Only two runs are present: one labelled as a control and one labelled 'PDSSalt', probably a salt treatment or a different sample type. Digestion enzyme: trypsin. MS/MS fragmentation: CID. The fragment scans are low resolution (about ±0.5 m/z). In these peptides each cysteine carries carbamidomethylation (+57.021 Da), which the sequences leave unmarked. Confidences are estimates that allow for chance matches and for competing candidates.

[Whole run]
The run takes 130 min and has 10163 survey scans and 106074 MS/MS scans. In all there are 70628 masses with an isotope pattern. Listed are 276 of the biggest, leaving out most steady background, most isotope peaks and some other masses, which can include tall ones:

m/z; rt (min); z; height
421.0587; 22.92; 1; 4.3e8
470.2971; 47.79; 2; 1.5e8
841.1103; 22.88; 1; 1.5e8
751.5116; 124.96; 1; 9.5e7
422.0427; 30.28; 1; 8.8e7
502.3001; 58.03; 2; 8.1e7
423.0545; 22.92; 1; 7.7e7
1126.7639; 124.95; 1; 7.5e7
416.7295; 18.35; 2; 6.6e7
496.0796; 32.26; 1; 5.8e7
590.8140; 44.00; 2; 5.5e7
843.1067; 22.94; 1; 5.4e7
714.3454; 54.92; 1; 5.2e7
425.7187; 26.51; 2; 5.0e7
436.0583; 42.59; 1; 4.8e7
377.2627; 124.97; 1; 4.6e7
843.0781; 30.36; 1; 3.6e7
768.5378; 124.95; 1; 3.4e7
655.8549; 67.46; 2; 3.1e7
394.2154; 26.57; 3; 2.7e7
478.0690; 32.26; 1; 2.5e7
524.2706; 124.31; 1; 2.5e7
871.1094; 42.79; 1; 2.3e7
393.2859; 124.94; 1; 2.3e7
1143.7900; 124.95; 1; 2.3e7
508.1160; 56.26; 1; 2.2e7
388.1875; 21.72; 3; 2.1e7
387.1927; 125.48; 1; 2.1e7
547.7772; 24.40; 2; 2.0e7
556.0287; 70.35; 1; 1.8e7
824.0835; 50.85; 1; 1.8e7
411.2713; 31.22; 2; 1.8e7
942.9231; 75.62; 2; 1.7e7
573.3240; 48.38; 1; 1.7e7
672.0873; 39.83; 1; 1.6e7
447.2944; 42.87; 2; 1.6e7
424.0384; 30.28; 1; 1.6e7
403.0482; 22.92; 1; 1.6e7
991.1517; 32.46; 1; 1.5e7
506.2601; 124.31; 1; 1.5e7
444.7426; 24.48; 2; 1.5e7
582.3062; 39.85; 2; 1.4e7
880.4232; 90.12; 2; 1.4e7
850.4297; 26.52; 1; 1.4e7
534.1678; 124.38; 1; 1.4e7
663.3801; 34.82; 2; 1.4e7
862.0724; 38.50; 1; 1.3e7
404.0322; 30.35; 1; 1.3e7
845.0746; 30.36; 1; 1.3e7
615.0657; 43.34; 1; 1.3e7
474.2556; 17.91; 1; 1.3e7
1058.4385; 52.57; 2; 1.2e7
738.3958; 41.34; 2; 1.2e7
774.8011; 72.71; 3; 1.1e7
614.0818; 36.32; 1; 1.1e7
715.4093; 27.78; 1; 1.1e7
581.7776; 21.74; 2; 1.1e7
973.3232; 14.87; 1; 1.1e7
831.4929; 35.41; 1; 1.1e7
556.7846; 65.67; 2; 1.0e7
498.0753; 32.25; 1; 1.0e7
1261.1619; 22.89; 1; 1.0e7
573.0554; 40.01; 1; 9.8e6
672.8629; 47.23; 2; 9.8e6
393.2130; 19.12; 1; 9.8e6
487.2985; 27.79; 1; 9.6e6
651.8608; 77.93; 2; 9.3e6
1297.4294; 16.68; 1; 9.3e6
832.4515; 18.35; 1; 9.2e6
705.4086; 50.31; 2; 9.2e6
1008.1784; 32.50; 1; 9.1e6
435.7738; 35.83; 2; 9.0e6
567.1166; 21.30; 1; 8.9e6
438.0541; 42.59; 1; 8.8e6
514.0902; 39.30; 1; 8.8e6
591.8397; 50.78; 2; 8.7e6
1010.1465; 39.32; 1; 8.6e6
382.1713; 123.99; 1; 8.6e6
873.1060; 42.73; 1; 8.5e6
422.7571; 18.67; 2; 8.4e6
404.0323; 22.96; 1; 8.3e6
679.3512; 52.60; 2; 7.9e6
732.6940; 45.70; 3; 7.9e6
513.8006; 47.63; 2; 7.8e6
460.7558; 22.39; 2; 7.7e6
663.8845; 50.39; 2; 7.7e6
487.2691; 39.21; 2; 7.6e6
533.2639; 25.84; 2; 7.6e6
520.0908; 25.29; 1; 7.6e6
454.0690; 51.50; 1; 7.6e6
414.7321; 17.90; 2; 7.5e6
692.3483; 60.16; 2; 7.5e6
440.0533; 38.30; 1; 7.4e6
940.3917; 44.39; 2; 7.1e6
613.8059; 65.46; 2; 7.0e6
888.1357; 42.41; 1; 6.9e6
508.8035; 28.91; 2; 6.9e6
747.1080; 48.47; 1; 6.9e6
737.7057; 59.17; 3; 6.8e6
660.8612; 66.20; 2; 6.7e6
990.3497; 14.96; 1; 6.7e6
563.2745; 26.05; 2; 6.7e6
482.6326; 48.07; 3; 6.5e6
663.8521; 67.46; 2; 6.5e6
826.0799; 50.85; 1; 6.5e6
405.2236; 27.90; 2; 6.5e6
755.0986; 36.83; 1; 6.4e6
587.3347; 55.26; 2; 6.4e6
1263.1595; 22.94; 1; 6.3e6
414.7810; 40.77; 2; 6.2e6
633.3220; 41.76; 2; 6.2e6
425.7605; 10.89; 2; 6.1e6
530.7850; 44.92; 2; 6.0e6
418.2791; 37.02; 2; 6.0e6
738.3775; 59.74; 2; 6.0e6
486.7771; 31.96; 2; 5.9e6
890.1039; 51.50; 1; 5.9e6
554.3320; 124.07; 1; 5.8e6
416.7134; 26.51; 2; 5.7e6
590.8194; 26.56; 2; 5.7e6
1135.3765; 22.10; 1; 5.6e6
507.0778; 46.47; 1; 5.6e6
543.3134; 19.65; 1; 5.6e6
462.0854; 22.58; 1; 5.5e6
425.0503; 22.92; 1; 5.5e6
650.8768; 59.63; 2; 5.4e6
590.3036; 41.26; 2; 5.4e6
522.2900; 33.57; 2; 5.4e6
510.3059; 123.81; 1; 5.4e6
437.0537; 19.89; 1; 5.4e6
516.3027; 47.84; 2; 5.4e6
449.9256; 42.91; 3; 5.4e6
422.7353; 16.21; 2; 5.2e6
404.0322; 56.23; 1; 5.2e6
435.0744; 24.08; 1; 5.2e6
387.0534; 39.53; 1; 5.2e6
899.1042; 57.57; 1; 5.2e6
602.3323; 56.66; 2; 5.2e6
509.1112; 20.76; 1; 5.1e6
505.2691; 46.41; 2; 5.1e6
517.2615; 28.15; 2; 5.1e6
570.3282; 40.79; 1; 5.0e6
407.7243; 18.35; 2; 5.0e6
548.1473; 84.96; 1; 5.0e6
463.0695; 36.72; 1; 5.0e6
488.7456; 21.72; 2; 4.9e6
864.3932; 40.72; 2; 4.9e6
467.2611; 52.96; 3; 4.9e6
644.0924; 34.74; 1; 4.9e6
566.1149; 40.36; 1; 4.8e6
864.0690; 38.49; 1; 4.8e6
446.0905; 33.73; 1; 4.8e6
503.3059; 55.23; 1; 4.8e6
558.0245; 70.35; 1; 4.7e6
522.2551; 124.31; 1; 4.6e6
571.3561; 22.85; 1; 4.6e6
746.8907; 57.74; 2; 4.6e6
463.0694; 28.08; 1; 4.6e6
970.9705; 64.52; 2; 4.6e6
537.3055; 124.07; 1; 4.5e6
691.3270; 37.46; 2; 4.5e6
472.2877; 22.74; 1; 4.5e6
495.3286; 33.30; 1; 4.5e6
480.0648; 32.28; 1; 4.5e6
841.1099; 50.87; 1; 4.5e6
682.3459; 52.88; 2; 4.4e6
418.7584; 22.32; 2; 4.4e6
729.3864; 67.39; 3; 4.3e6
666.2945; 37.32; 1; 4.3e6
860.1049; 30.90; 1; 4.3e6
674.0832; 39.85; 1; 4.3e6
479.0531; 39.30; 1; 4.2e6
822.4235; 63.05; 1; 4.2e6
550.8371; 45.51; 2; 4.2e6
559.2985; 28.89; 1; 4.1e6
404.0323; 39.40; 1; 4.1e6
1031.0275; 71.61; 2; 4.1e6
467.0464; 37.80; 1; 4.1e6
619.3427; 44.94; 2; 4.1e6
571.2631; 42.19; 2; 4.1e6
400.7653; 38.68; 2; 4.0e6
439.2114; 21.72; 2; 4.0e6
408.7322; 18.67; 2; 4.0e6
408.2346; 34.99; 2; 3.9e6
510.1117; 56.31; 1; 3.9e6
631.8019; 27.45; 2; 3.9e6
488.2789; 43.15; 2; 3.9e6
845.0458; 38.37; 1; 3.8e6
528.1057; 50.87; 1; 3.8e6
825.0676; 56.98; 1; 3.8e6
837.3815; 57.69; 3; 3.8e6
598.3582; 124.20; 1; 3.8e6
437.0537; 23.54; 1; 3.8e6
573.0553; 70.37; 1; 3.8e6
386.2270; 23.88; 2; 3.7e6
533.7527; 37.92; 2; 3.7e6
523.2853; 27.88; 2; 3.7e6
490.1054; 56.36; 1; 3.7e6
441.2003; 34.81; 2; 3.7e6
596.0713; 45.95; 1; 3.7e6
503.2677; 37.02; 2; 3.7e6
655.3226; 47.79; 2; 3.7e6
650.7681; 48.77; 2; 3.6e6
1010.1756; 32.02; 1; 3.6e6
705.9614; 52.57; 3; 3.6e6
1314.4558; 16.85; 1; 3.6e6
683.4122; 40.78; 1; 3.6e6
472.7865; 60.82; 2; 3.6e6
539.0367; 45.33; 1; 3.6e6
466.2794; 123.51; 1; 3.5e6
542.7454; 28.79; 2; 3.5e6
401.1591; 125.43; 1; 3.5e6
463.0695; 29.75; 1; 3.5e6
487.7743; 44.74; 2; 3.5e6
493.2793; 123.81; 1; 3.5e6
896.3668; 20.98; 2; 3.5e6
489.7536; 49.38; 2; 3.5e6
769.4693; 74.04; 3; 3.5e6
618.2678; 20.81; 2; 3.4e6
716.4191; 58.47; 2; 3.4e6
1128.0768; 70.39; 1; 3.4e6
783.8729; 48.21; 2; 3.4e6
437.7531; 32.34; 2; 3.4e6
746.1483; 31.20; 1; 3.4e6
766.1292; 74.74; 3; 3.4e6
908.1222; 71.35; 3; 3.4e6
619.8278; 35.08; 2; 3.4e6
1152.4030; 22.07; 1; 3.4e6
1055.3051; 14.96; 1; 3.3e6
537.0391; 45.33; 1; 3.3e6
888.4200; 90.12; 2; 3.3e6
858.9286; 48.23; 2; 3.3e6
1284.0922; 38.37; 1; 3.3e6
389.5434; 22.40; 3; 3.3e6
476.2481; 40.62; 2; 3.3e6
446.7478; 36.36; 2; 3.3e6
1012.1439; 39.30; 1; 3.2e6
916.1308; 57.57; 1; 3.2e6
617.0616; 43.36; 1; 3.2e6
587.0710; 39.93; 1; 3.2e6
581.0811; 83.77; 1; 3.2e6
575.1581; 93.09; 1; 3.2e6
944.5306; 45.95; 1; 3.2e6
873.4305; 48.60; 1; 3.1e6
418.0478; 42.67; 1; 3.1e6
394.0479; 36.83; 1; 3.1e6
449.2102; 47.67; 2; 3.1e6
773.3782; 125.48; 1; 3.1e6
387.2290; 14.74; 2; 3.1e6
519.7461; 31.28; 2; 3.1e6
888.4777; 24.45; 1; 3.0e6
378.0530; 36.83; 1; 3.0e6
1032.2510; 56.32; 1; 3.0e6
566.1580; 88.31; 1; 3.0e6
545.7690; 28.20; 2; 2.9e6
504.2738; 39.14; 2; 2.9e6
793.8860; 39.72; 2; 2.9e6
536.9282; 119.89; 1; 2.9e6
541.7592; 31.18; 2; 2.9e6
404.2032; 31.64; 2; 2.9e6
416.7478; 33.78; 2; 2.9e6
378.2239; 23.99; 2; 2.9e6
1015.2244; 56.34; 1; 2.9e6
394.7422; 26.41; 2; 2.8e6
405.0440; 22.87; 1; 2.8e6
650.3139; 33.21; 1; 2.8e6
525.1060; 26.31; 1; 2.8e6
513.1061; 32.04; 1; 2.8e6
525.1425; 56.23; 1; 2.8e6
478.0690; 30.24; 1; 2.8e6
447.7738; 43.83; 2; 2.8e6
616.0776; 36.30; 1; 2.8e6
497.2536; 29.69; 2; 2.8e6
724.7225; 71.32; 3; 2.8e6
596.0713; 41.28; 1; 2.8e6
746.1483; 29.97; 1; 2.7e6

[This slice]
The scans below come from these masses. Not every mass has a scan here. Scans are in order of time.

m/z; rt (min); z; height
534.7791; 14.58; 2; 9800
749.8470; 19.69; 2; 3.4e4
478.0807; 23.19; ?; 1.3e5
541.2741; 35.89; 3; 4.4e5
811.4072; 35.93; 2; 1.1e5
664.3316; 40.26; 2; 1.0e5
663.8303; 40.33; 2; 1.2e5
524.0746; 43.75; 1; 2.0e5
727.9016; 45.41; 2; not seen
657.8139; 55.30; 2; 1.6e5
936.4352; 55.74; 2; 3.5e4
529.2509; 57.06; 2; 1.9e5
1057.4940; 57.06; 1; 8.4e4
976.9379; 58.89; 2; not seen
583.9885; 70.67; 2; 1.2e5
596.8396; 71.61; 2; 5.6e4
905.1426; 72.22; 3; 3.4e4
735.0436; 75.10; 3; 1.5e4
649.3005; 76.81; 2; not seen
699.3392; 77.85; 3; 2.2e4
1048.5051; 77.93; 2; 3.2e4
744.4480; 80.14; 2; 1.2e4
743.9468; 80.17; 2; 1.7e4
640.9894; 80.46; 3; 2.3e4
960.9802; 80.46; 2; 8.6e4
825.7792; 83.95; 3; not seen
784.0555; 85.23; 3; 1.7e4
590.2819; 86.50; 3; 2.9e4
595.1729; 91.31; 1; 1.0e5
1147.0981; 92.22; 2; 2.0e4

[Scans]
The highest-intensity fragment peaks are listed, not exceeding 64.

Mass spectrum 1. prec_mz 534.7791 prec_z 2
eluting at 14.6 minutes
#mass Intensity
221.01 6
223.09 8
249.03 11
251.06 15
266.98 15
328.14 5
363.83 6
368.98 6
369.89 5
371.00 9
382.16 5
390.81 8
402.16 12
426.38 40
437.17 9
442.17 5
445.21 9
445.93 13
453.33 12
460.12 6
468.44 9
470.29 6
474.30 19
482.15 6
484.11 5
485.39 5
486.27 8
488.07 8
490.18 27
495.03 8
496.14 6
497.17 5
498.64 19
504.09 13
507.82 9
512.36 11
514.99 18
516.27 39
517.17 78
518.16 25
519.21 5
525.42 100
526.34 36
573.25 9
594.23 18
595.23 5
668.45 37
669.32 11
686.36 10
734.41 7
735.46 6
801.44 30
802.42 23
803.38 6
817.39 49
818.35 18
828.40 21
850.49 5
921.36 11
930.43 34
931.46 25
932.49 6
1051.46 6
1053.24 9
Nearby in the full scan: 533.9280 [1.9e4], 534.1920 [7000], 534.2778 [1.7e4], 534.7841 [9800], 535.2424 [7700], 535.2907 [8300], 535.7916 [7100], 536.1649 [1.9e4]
Best match: HEDIVQQAK isolated at M+1
Estimated confidence: 99%
Annotation:
- 474.30: y4
- 573.25: y5
- 686.36: y6
- 801.44: y7
- 930.43: y8
- 266.98: b2
- 382.16: b3
- 495.03: b4
- 594.23: b5
- 850.49: b7
- 921.36: b8
- 328.14: y3-H2O
- 249.03: b2-H2O
- 525.42: prec-H2O²⁺
- 595.23: b5 iso1
- 931.46: y8 iso1

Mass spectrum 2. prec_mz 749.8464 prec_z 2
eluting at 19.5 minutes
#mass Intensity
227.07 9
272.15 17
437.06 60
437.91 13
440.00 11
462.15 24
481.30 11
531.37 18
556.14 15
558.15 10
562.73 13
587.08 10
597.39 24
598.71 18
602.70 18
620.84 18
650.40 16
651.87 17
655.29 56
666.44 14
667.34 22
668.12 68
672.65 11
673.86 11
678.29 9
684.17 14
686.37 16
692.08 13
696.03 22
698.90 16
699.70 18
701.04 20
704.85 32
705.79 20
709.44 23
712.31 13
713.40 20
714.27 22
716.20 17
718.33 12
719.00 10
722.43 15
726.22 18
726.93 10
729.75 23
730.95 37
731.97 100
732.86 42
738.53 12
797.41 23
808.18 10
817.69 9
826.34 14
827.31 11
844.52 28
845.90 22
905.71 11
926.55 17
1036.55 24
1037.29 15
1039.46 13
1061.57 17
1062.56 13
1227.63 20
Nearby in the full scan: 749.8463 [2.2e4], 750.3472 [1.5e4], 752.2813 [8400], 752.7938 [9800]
Best match: EATASGGGAAAGPNDPR
Estimated confidence: 90%
Annotation:
- 272.15: y2
- 655.29: y6
- 726.22: y7
- 797.41: y8
- 1039.46: y12
- 844.52: b11
- 1227.63: b15
- 709.44: y7-NH3
- 556.14: b7-H2O
- 826.34: b11-H2O

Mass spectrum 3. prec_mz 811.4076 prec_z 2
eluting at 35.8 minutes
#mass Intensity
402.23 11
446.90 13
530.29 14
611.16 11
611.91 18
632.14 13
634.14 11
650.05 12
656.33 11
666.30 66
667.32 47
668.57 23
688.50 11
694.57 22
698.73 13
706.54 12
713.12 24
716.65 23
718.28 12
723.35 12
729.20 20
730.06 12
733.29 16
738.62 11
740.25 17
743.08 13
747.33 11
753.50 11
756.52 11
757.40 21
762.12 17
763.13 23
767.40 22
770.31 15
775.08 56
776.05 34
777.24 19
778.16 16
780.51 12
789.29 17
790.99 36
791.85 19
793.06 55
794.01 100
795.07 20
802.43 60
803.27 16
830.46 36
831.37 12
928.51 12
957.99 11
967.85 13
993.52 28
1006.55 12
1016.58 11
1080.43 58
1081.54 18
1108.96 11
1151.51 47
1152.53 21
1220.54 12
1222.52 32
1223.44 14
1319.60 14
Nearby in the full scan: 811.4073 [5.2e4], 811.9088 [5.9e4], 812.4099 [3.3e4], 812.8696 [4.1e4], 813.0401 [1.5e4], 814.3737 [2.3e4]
Best match: ANTLAASYYHQVQR
Estimated confidence: 99%
Annotation:
- 402.23: y3
- 530.29: y4
- 830.46: y6
- 993.52: y7
- 1080.43: y8
- 1151.51: y9
- 1222.52: y10
- 611.91: y10²⁺
- 1220.54: b11
- 1319.60: b12
- 802.43: prec-H2O²⁺
- 831.37: y6 iso1
- 1081.54: y8 iso1
- 1152.53: y9 iso1
- 1223.44: y10 iso1

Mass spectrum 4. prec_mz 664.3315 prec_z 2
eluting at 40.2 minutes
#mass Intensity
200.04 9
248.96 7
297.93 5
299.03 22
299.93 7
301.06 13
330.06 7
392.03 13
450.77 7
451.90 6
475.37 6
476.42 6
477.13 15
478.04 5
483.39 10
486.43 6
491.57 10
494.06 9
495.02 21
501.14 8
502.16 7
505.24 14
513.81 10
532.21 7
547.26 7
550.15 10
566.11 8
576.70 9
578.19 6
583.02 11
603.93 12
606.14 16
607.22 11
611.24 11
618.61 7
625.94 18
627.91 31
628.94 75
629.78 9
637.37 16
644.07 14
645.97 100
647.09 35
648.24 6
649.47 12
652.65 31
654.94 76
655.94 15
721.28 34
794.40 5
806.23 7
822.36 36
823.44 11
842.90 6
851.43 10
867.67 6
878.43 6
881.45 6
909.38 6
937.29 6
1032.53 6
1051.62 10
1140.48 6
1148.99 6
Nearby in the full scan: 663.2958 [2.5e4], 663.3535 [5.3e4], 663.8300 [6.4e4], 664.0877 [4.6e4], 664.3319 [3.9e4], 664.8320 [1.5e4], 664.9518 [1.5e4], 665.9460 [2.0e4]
Best match: YIDITGTSATER isolated at M+1
Estimated confidence: 40%
Could also be: something else (prob. 60%)
Annotation:
- 721.28: y7
- 822.36: y8
- 392.03: b3
- 505.24: b4
- 606.14: b5
- 851.43: b8
- 1032.53: y10-H2O
- 248.96: a2
- 477.13: a4
- 578.19: a5
- 654.94: prec-H2O²⁺
- 823.44: y8 iso1

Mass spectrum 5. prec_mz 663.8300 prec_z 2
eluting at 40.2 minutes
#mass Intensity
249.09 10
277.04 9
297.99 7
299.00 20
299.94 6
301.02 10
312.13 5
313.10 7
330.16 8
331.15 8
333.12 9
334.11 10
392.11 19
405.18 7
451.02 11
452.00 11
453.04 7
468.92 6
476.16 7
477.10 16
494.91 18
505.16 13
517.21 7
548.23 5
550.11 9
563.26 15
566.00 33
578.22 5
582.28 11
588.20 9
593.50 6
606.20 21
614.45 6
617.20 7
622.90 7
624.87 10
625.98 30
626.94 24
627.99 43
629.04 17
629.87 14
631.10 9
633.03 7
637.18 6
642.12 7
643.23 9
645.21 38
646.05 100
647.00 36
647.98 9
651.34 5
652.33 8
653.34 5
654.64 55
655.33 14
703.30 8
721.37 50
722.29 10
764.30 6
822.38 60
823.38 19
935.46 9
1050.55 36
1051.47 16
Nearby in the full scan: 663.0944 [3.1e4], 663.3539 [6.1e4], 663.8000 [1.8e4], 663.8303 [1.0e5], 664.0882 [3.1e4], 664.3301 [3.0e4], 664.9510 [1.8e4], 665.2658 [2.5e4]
Best match: YIDITGTSATER
Estimated confidence: 99%
Annotation:
- 405.18: y3
- 476.16: y4
- 563.26: y5
- 721.37: y7
- 822.38: y8
- 935.46: y9
- 1050.55: y10
- 582.28: y11²⁺
- 277.04: b2
- 392.11: b3
- 505.16: b4
- 606.20: b5
- 764.30: b7
- 703.30: y7-H2O
- 588.20: b5-H2O
- 249.09: a2
- 578.22: a5
- 654.64: prec-H2O²⁺
- 722.29: y7 iso1
- 823.38: y8 iso1
- 1051.47: y10 iso1

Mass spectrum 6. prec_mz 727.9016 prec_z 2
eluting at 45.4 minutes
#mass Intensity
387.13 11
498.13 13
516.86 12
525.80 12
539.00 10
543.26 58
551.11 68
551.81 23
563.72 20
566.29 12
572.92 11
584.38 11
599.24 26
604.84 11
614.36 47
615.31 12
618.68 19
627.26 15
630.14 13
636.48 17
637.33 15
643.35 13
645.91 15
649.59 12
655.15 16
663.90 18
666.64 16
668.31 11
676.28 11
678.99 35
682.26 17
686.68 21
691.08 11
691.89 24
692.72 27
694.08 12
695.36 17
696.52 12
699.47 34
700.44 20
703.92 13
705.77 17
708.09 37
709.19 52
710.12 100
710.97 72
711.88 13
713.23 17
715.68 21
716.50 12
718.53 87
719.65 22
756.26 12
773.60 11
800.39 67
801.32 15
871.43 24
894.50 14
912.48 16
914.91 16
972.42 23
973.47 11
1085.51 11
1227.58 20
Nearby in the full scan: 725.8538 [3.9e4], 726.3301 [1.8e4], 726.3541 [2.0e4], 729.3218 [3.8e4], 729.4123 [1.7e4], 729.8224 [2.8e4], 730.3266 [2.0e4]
Best match: VQAALTAADAPASLR
Estimated confidence: 99%
Annotation:
- 543.26: y5
- 614.36: y6
- 800.39: y8
- 871.43: y9
- 972.42: y10
- 1085.51: y11
- 1227.58: y13
- 584.38: b6
- 912.48: b10
- 566.29: b6-H2O
- 894.50: b10-H2O
- 718.53: prec-H2O²⁺
- 615.31: y6 iso1
- 801.32: y8 iso1
- 973.47: y10 iso1

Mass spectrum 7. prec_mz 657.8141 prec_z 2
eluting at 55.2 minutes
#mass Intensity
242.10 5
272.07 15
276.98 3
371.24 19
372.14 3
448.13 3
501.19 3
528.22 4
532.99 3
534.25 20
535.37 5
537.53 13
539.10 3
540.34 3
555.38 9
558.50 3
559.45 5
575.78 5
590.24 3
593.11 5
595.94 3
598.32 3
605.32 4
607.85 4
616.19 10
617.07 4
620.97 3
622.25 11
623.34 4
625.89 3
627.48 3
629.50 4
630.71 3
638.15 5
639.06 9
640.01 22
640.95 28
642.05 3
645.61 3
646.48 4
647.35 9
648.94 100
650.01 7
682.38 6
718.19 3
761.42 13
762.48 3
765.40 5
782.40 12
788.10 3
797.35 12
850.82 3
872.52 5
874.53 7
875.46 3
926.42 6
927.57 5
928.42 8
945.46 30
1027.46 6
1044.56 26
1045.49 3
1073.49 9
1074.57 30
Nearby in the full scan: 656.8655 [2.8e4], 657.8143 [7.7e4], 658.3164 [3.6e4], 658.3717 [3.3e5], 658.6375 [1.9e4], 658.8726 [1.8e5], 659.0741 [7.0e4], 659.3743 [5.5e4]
Best match: QIFEDFSDVSK
Estimated confidence: 99%
Annotation:
- 448.13: y4
- 682.38: y6
- 797.35: y7
- 926.42: y8
- 1073.49: y9
- 537.53: y9²⁺
- 242.10: b2
- 371.24: b3-H2O
- 501.19: b4-NH3
- 616.19: b5-NH3
- 605.32: a5
- 648.94: prec-H2O²⁺
- 617.07: b5-NH3 iso1
- 927.57: y8 iso1

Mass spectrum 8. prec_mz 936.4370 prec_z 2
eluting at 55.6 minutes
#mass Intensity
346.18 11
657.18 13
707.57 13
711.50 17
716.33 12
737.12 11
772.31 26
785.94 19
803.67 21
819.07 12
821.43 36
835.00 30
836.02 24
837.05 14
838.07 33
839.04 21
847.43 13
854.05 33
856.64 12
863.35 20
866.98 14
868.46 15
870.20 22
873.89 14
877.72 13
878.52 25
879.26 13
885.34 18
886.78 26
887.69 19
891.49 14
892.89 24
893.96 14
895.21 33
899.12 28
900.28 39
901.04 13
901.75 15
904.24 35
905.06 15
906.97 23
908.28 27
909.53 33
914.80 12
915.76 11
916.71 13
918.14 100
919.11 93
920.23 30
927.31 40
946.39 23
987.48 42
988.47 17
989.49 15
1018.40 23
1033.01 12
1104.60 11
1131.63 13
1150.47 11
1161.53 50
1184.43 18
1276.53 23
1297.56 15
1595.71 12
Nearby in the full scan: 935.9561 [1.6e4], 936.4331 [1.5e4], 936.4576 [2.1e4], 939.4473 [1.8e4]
Best match: YLATFDGSADDADAIGAAK
Estimated confidence: 90%
Annotation:
- 346.18: y4
- 716.33: y8
- 946.39: y10
- 1104.60: y12
- 1161.53: y13
- 1276.53: y14
- 1595.71: y17
- 711.50: b6
- 908.28: b9-H2O
- 927.31: prec-H2O²⁺

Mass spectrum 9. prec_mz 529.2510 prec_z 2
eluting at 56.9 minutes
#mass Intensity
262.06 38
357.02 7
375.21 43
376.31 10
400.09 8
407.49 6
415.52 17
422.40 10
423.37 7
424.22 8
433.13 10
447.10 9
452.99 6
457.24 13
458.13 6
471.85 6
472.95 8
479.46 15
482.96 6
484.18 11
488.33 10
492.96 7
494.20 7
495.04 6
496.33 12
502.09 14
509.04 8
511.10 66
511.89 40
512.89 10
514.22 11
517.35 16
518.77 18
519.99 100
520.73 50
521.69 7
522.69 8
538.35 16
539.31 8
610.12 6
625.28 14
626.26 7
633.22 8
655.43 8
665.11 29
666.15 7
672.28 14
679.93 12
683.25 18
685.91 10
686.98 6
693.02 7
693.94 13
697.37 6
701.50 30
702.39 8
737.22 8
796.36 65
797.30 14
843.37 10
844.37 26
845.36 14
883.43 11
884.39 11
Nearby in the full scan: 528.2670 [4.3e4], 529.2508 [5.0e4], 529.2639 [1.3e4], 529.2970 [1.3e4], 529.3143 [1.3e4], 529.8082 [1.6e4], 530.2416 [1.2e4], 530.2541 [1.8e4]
Best match: [Gln->pyro-Glu]-QFSSSYLSR
Estimated confidence: 90%
Annotation:
- 262.06: y2
- 375.21: y3
- 538.35: y4
- 625.28: y5
- 433.13: b4
- 683.25: b6
- 796.36: b7
- 883.43: b8
- 502.09: b5-H2O
- 519.99: prec-H2O²⁺
- 376.31: y3 iso1
- 626.26: y5 iso1
- 797.30: b7 iso1

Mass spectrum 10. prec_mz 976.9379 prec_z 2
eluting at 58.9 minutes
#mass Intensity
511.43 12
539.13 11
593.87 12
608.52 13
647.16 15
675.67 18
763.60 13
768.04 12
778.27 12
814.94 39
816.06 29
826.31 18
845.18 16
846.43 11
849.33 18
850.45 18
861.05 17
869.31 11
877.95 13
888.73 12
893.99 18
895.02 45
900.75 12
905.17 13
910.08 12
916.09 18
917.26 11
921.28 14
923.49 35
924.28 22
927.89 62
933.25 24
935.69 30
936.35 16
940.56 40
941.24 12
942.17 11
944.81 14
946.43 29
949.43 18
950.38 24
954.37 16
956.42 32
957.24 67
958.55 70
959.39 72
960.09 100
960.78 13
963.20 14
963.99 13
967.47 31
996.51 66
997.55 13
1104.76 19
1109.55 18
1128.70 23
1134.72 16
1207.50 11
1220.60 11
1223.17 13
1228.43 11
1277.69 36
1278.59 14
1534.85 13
Best match: ESDSPCPAIFAMSNPTTK
Estimated confidence: 90%
Annotation:
- 778.27: y7
- 849.33: y8
- 996.51: y9
- 1109.55: y10
- 1277.69: y12
- 1534.85: y14
- 768.04: y14²⁺
- 826.31: b8-H2O
- 967.47: prec-H2O²⁺
- 997.55: y9 iso1
- 1278.59: y12 iso1

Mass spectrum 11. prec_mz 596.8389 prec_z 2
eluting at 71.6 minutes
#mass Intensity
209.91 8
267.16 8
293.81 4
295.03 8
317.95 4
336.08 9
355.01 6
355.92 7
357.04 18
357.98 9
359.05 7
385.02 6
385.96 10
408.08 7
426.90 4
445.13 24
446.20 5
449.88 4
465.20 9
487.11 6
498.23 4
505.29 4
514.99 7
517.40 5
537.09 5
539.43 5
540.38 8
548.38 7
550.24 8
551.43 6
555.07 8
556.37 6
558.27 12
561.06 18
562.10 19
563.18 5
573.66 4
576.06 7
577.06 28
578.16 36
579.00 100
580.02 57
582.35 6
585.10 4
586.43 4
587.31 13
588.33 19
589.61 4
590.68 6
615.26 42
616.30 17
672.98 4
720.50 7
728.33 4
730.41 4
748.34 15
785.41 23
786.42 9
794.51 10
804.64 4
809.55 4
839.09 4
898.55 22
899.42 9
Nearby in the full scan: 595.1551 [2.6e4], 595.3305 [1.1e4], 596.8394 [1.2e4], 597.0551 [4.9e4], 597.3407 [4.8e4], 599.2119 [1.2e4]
Best match: FFLGIGLPGSGK
Estimated confidence: 99%
Annotation:
- 445.13: y5
- 558.27: y6
- 615.26: y7
- 728.33: y8
- 785.41: y9
- 898.55: y10
- 295.03: b2
- 408.08: b3
- 465.20: b4
- 578.16: b5
- 748.34: b7
- 730.41: b7-H2O
- 267.16: a2
- 550.24: a5
- 446.20: y5 iso1
- 616.30: y7 iso1
- 786.42: y9 iso1
- 899.42: y10 iso1

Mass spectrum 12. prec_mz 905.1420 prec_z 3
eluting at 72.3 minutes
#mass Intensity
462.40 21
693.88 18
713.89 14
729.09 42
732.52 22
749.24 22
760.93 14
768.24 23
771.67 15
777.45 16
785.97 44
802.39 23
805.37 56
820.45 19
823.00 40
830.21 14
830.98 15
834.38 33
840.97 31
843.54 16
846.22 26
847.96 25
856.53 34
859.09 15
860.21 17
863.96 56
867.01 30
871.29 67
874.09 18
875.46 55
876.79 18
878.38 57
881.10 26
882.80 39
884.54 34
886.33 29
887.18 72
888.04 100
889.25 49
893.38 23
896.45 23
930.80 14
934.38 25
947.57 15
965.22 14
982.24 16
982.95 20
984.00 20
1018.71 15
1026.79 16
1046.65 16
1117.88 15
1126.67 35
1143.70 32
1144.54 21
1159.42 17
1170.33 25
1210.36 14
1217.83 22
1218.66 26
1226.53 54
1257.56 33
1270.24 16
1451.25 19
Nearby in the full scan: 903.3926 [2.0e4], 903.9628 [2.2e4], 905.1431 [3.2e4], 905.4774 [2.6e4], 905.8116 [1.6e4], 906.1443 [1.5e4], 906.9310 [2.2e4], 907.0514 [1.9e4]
Best match: LLDALHSSGYSGALANPLIASEASISR
Estimated confidence: 90%
Annotation:
- 462.40: y4
- 749.24: y7
- 820.45: y8
- 1046.65: y10
- 1143.70: y11
- 1257.56: y12
- 729.09: b15²⁺
- 834.38: b17²⁺
- 947.57: b19²⁺
- 1026.79: b21²⁺
- 1126.67: b23²⁺
- 1170.33: b24²⁺
- 1226.53: b25²⁺
- 1270.24: b26²⁺
- 802.39: y8-H2O
- 1217.83: b25-H2O²⁺
- 982.95: b20²⁺ or y20²⁺

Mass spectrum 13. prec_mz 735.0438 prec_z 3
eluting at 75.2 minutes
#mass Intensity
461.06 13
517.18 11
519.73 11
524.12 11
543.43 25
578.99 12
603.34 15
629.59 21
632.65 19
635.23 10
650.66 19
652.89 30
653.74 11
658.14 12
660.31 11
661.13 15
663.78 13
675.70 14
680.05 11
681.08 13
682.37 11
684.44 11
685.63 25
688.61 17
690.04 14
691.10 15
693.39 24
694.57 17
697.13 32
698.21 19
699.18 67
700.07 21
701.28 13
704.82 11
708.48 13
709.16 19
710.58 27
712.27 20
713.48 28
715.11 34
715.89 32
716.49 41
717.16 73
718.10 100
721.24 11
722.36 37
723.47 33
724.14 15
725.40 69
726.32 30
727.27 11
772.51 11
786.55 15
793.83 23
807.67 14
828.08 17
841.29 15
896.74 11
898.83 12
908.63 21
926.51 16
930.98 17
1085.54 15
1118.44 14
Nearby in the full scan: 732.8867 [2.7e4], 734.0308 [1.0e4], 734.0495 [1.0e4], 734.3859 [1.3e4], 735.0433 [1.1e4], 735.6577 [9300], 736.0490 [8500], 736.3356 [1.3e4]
Best match: NNIQTFDITAPDVGVVNMVR
Estimated confidence: 40%
Could also be: something else (prob. 60%)
Annotation:
- 717.16: y6
- 1085.54: y10
- 543.43: y10²⁺
- 578.99: y11²⁺
- 629.59: y12²⁺
- 718.10: b6
- 1118.44: b10
- 715.11: b13²⁺

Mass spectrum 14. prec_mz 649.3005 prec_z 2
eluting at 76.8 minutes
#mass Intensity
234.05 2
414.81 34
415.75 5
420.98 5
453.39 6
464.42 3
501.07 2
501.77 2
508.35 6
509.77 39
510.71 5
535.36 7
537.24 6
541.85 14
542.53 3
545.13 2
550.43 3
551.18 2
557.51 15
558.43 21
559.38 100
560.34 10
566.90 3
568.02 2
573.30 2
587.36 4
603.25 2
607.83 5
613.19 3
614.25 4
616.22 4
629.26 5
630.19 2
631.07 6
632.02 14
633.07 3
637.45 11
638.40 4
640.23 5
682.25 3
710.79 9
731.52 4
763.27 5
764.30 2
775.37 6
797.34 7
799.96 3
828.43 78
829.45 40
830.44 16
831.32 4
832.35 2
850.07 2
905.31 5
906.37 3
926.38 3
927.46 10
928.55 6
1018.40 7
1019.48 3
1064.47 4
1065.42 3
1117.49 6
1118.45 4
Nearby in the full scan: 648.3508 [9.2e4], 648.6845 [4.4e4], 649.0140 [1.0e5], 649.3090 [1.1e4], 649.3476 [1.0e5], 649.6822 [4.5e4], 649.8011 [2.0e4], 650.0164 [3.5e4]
Relative to scan 7, the neutral mass is about 17.03 Da lighter. Recurring here: that scan's y6, y7 and y8.
Best match: [Gln->pyro-Glu]-QIFEDFSDVSK
Estimated confidence: 90%
Annotation:
- 234.05: y2
- 535.36: y5
- 682.25: y6
- 797.34: y7
- 926.38: y8
- 616.22: b5
- 763.27: b6
- 1064.47: b9
- 764.30: b6 iso1
- 1065.42: b9 iso1

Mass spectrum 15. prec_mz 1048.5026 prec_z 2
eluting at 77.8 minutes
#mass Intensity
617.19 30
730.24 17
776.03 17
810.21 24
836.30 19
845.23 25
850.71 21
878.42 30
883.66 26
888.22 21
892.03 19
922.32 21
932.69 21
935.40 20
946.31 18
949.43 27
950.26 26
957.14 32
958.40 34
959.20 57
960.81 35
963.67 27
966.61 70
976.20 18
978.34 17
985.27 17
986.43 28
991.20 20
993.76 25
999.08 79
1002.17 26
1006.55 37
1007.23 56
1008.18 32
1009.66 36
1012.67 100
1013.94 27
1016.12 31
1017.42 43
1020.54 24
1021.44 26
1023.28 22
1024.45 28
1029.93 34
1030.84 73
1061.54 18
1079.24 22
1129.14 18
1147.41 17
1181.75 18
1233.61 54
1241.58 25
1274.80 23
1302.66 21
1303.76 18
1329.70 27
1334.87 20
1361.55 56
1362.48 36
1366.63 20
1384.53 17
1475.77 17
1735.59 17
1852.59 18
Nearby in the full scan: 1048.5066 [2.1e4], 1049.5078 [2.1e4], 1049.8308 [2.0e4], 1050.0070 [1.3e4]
Best match: MFVDELGASESSLLNCVPK
Estimated confidence: 90%
Annotation:
- 617.19: y5
- 730.24: y6
- 1017.42: y9
- 1233.61: y11
- 1361.55: y13
- 1079.24: b10
- 1366.63: b13
- 1852.59: b17
- 845.23: b8-H2O
- 1735.59: b16-H2O
- 1362.48: y13 iso1

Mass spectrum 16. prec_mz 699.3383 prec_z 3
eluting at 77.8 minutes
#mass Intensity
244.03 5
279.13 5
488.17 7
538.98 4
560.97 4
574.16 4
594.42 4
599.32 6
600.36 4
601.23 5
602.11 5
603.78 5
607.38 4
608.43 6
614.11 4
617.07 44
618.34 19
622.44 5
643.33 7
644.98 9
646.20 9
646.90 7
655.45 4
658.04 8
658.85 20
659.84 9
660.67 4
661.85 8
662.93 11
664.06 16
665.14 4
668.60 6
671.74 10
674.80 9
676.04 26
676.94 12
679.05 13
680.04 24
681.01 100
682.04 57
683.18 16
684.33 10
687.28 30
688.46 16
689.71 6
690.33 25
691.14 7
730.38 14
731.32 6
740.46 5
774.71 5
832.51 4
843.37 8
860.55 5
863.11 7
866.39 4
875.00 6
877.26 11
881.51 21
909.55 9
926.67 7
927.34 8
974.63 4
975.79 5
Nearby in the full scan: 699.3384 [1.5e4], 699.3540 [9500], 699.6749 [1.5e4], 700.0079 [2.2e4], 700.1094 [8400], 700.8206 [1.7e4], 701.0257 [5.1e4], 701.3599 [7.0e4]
Best match: MFVDELGASESSLLNCVPK
Estimated confidence: 99%
Annotation:
- 244.03: y2
- 730.38: y6
- 843.37: y7
- 681.01: y13²⁺
- 909.55: y17²⁺
- 279.13: b2
- 622.44: b5
- 740.46: b14²⁺
- 877.26: b16²⁺
- 927.34: b17²⁺
- 599.32: y5-H2O
- 618.34: b12-H2O²⁺
- 674.80: b13-H2O²⁺
- 617.07: y5 or y11²⁺
- 731.32: y6 iso1

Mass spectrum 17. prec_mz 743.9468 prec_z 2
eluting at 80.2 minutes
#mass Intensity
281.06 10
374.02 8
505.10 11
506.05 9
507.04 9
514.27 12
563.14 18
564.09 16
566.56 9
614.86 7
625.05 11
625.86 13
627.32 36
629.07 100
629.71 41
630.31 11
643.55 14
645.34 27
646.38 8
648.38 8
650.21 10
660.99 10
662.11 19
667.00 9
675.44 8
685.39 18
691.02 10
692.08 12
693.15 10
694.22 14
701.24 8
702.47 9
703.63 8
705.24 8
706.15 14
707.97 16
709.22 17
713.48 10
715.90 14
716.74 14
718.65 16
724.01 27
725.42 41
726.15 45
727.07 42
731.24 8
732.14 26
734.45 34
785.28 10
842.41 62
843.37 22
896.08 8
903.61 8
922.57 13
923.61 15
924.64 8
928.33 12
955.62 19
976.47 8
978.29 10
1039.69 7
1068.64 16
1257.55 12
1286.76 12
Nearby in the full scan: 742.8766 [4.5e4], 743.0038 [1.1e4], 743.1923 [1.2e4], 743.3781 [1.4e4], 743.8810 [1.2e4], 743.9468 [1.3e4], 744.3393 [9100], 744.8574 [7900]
Best match: TVAFLLPAIEVVSK
Estimated confidence: 55%
Could also be: something else (prob. 45%)
Annotation:
- 842.41: y8
- 955.62: y9
- 1068.64: y10
- 1286.76: y12
- 645.34: b6
- 514.27: b5-H2O
- 627.32: b6-H2O
- 734.45: prec-H2O²⁺
- 646.38: b6 iso1
- 843.37: y8 iso1

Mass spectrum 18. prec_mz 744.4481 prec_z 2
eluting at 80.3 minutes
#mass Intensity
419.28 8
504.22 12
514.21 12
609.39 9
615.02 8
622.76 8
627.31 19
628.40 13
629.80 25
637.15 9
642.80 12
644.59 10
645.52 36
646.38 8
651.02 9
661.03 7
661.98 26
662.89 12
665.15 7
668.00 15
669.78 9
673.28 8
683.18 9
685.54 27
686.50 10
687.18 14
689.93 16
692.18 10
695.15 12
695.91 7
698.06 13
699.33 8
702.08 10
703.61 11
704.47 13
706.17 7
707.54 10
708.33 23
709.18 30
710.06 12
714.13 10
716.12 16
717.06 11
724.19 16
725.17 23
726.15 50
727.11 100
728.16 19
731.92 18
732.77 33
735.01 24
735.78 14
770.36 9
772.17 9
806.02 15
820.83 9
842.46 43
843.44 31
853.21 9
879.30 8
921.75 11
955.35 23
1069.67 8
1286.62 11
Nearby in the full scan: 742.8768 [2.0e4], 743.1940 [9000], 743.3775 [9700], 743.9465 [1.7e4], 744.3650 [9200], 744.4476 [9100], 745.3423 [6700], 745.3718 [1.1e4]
Best match: TVAFLLPAIEVVSK isolated at M+1
Estimated confidence: 50%
Could also be: something else (prob. 50%)
Annotation:
- 842.46: y8
- 955.35: y9
- 1286.62: y12
- 419.28: b4
- 645.52: b6
- 514.21: b5-H2O
- 627.31: b6-H2O
- 504.22: a5
- 735.01: prec-H2O²⁺
- 646.38: b6 iso1

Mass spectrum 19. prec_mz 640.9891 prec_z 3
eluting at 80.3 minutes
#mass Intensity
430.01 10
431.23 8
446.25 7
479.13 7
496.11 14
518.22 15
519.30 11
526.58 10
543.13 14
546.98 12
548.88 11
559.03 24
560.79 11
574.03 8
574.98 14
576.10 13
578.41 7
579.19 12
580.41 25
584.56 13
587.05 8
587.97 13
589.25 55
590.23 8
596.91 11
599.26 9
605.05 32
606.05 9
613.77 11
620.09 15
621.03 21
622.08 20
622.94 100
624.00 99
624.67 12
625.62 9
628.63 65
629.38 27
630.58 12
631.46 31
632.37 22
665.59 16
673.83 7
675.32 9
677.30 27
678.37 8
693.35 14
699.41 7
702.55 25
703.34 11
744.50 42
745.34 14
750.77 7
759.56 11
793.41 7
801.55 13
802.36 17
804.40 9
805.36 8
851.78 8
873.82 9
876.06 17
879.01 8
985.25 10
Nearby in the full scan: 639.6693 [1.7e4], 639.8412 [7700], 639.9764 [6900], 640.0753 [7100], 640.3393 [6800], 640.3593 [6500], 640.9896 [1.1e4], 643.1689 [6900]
Best match: GLFSLILGEENATDDAQK
Estimated confidence: 99%
Annotation:
- 677.30: y6
- 560.79: y10²⁺
- 589.25: y11²⁺
- 702.55: y13²⁺
- 802.36: y15²⁺
- 876.06: y16²⁺
- 518.22: b5
- 631.46: b6
- 744.50: b7
- 801.55: b8
- 622.94: b12²⁺
- 793.41: y15-H2O²⁺
- 578.41: b11-H2O²⁺
- 879.01: b17-H2O²⁺
- 678.37: y6 iso1
- 745.34: b7 iso1

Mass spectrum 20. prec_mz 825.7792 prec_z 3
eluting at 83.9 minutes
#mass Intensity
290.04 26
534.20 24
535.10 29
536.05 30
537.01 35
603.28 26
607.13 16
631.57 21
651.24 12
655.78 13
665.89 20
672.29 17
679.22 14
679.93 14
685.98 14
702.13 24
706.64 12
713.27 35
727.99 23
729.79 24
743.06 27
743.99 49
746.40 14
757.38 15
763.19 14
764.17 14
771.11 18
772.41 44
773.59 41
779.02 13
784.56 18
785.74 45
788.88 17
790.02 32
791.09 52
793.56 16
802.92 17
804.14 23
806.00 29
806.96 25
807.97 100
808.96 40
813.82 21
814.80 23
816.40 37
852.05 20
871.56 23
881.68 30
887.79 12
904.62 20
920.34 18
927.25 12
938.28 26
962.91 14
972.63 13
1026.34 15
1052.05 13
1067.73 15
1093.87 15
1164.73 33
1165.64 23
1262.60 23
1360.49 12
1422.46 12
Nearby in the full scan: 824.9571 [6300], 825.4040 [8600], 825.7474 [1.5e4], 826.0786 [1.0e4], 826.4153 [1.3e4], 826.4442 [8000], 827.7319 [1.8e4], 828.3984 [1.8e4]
Best match: RPQYAGVVNDIPFLMGNAASLLK isolated at M+1
Estimated confidence: 90%
Annotation:
- 904.62: y9
- 631.57: y12²⁺
- 802.92: y15²⁺
- 772.41: b7
- 871.56: b8
- 655.78: b12²⁺
- 729.79: b13²⁺
- 785.74: b14²⁺
- 972.63: b18²⁺
- 1164.73: y11 or b22²⁺

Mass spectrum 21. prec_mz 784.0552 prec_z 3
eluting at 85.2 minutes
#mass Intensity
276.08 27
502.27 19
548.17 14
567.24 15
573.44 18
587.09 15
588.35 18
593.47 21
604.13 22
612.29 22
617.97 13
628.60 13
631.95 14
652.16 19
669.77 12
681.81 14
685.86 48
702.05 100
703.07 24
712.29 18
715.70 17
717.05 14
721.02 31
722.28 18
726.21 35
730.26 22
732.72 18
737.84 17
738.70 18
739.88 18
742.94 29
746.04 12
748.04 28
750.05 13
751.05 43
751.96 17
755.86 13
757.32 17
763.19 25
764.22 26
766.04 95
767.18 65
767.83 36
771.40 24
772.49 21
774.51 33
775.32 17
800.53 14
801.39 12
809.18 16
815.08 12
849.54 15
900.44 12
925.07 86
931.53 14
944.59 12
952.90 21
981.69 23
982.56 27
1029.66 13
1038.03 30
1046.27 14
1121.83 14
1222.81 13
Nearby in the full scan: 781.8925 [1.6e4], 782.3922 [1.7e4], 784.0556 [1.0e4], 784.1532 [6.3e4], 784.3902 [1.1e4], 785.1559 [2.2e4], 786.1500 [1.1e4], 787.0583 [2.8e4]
Best match: DCLLPMGLTSENVAQQFGITR
Estimated confidence: 99%
Annotation:
- 593.47: y5
- 721.02: y6
- 849.54: y7
- 567.24: y10²⁺
- 631.95: y11²⁺
- 726.21: y13²⁺
- 925.07: y17²⁺
- 502.27: b4
- 730.26: b6
- 900.44: b8
- 715.70: b13²⁺
- 751.05: b14²⁺
- 952.90: b17²⁺
- 712.29: b6-H2O
- 276.08: y2 or b2
- 981.69: y18²⁺ or b18²⁺
- 1038.03: y19²⁺ or b19²⁺

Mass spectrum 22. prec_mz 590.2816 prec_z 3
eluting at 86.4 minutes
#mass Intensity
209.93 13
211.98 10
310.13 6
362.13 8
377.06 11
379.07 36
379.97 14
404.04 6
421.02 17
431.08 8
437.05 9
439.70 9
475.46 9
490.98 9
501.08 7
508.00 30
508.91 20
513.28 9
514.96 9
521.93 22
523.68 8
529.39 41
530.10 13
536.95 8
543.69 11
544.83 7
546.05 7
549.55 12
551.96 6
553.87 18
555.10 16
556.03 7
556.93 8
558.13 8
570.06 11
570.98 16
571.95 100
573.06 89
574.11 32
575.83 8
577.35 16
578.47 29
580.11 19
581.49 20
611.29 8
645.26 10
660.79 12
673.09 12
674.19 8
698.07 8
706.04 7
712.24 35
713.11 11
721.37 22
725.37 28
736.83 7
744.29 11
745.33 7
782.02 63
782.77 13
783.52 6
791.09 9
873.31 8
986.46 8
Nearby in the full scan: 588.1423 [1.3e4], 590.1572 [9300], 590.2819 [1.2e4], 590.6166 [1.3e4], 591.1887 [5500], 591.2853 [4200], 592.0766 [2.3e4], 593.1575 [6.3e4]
Best match: GMLEEALEIATDADYK
Estimated confidence: 99%
Annotation:
- 310.13: y2
- 611.29: y5
- 712.24: y6
- 513.28: y9²⁺
- 570.06: y10²⁺
- 791.09: y14²⁺
- 431.08: b4
- 744.29: b7
- 873.31: b8
- 986.46: b9
- 529.39: b10²⁺
- 580.11: b11²⁺
- 673.09: b13²⁺
- 782.02: y14-H2O²⁺
- 570.98: b11-H2O²⁺
- 721.37: b14-H2O²⁺
- 713.11: y6 iso1
- 745.33: b7 iso1

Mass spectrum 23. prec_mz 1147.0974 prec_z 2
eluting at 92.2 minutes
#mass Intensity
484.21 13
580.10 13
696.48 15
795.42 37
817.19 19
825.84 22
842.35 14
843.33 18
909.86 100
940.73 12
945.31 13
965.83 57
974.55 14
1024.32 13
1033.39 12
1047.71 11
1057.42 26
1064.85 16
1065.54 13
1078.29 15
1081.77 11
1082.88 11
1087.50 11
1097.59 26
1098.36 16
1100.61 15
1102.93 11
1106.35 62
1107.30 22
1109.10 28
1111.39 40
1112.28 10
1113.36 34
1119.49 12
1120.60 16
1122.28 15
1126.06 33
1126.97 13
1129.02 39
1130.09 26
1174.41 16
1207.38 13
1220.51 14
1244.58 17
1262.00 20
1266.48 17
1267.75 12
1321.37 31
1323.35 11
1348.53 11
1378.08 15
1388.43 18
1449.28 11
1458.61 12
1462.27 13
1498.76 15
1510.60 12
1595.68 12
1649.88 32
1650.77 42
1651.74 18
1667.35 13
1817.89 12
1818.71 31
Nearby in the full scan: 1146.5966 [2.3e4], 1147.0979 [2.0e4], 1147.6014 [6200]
Best match: not identified

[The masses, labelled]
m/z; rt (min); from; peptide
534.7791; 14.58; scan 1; HEDIVQQAK isolated at M+1
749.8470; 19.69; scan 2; EATASGGGAAAGPNDPR
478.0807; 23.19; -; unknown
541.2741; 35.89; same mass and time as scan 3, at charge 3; ANTLAASYYHQVQR
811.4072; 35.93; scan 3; ANTLAASYYHQVQR
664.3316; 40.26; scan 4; YIDITGTSATER isolated at M+1 (only a guess)
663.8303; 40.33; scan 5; YIDITGTSATER
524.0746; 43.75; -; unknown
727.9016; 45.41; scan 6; VQAALTAADAPASLR
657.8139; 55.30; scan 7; QIFEDFSDVSK
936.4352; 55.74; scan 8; YLATFDGSADDADAIGAAK
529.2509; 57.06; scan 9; [Gln->pyro-Glu]-QFSSSYLSR
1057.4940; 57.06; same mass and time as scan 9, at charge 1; [Gln->pyro-Glu]-QFSSSYLSR
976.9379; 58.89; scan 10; ESDSPCPAIFAMSNPTTK
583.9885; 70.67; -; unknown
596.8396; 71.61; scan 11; FFLGIGLPGSGK
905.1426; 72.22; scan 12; LLDALHSSGYSGALANPLIASEASISR
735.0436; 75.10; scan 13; NNIQTFDITAPDVGVVNMVR (only a guess)
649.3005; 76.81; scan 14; [Gln->pyro-Glu]-QIFEDFSDVSK
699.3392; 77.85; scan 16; MFVDELGASESSLLNCVPK
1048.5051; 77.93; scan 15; MFVDELGASESSLLNCVPK
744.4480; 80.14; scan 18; TVAFLLPAIEVVSK isolated at M+1 (only a guess)
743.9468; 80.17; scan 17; TVAFLLPAIEVVSK (uncertain)
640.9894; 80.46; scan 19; GLFSLILGEENATDDAQK
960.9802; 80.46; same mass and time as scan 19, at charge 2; GLFSLILGEENATDDAQK
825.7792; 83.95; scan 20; RPQYAGVVNDIPFLMGNAASLLK isolated at M+1
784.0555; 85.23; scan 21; DCLLPMGLTSENVAQQFGITR
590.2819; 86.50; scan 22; GMLEEALEIATDADYK
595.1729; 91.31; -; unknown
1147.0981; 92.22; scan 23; unknown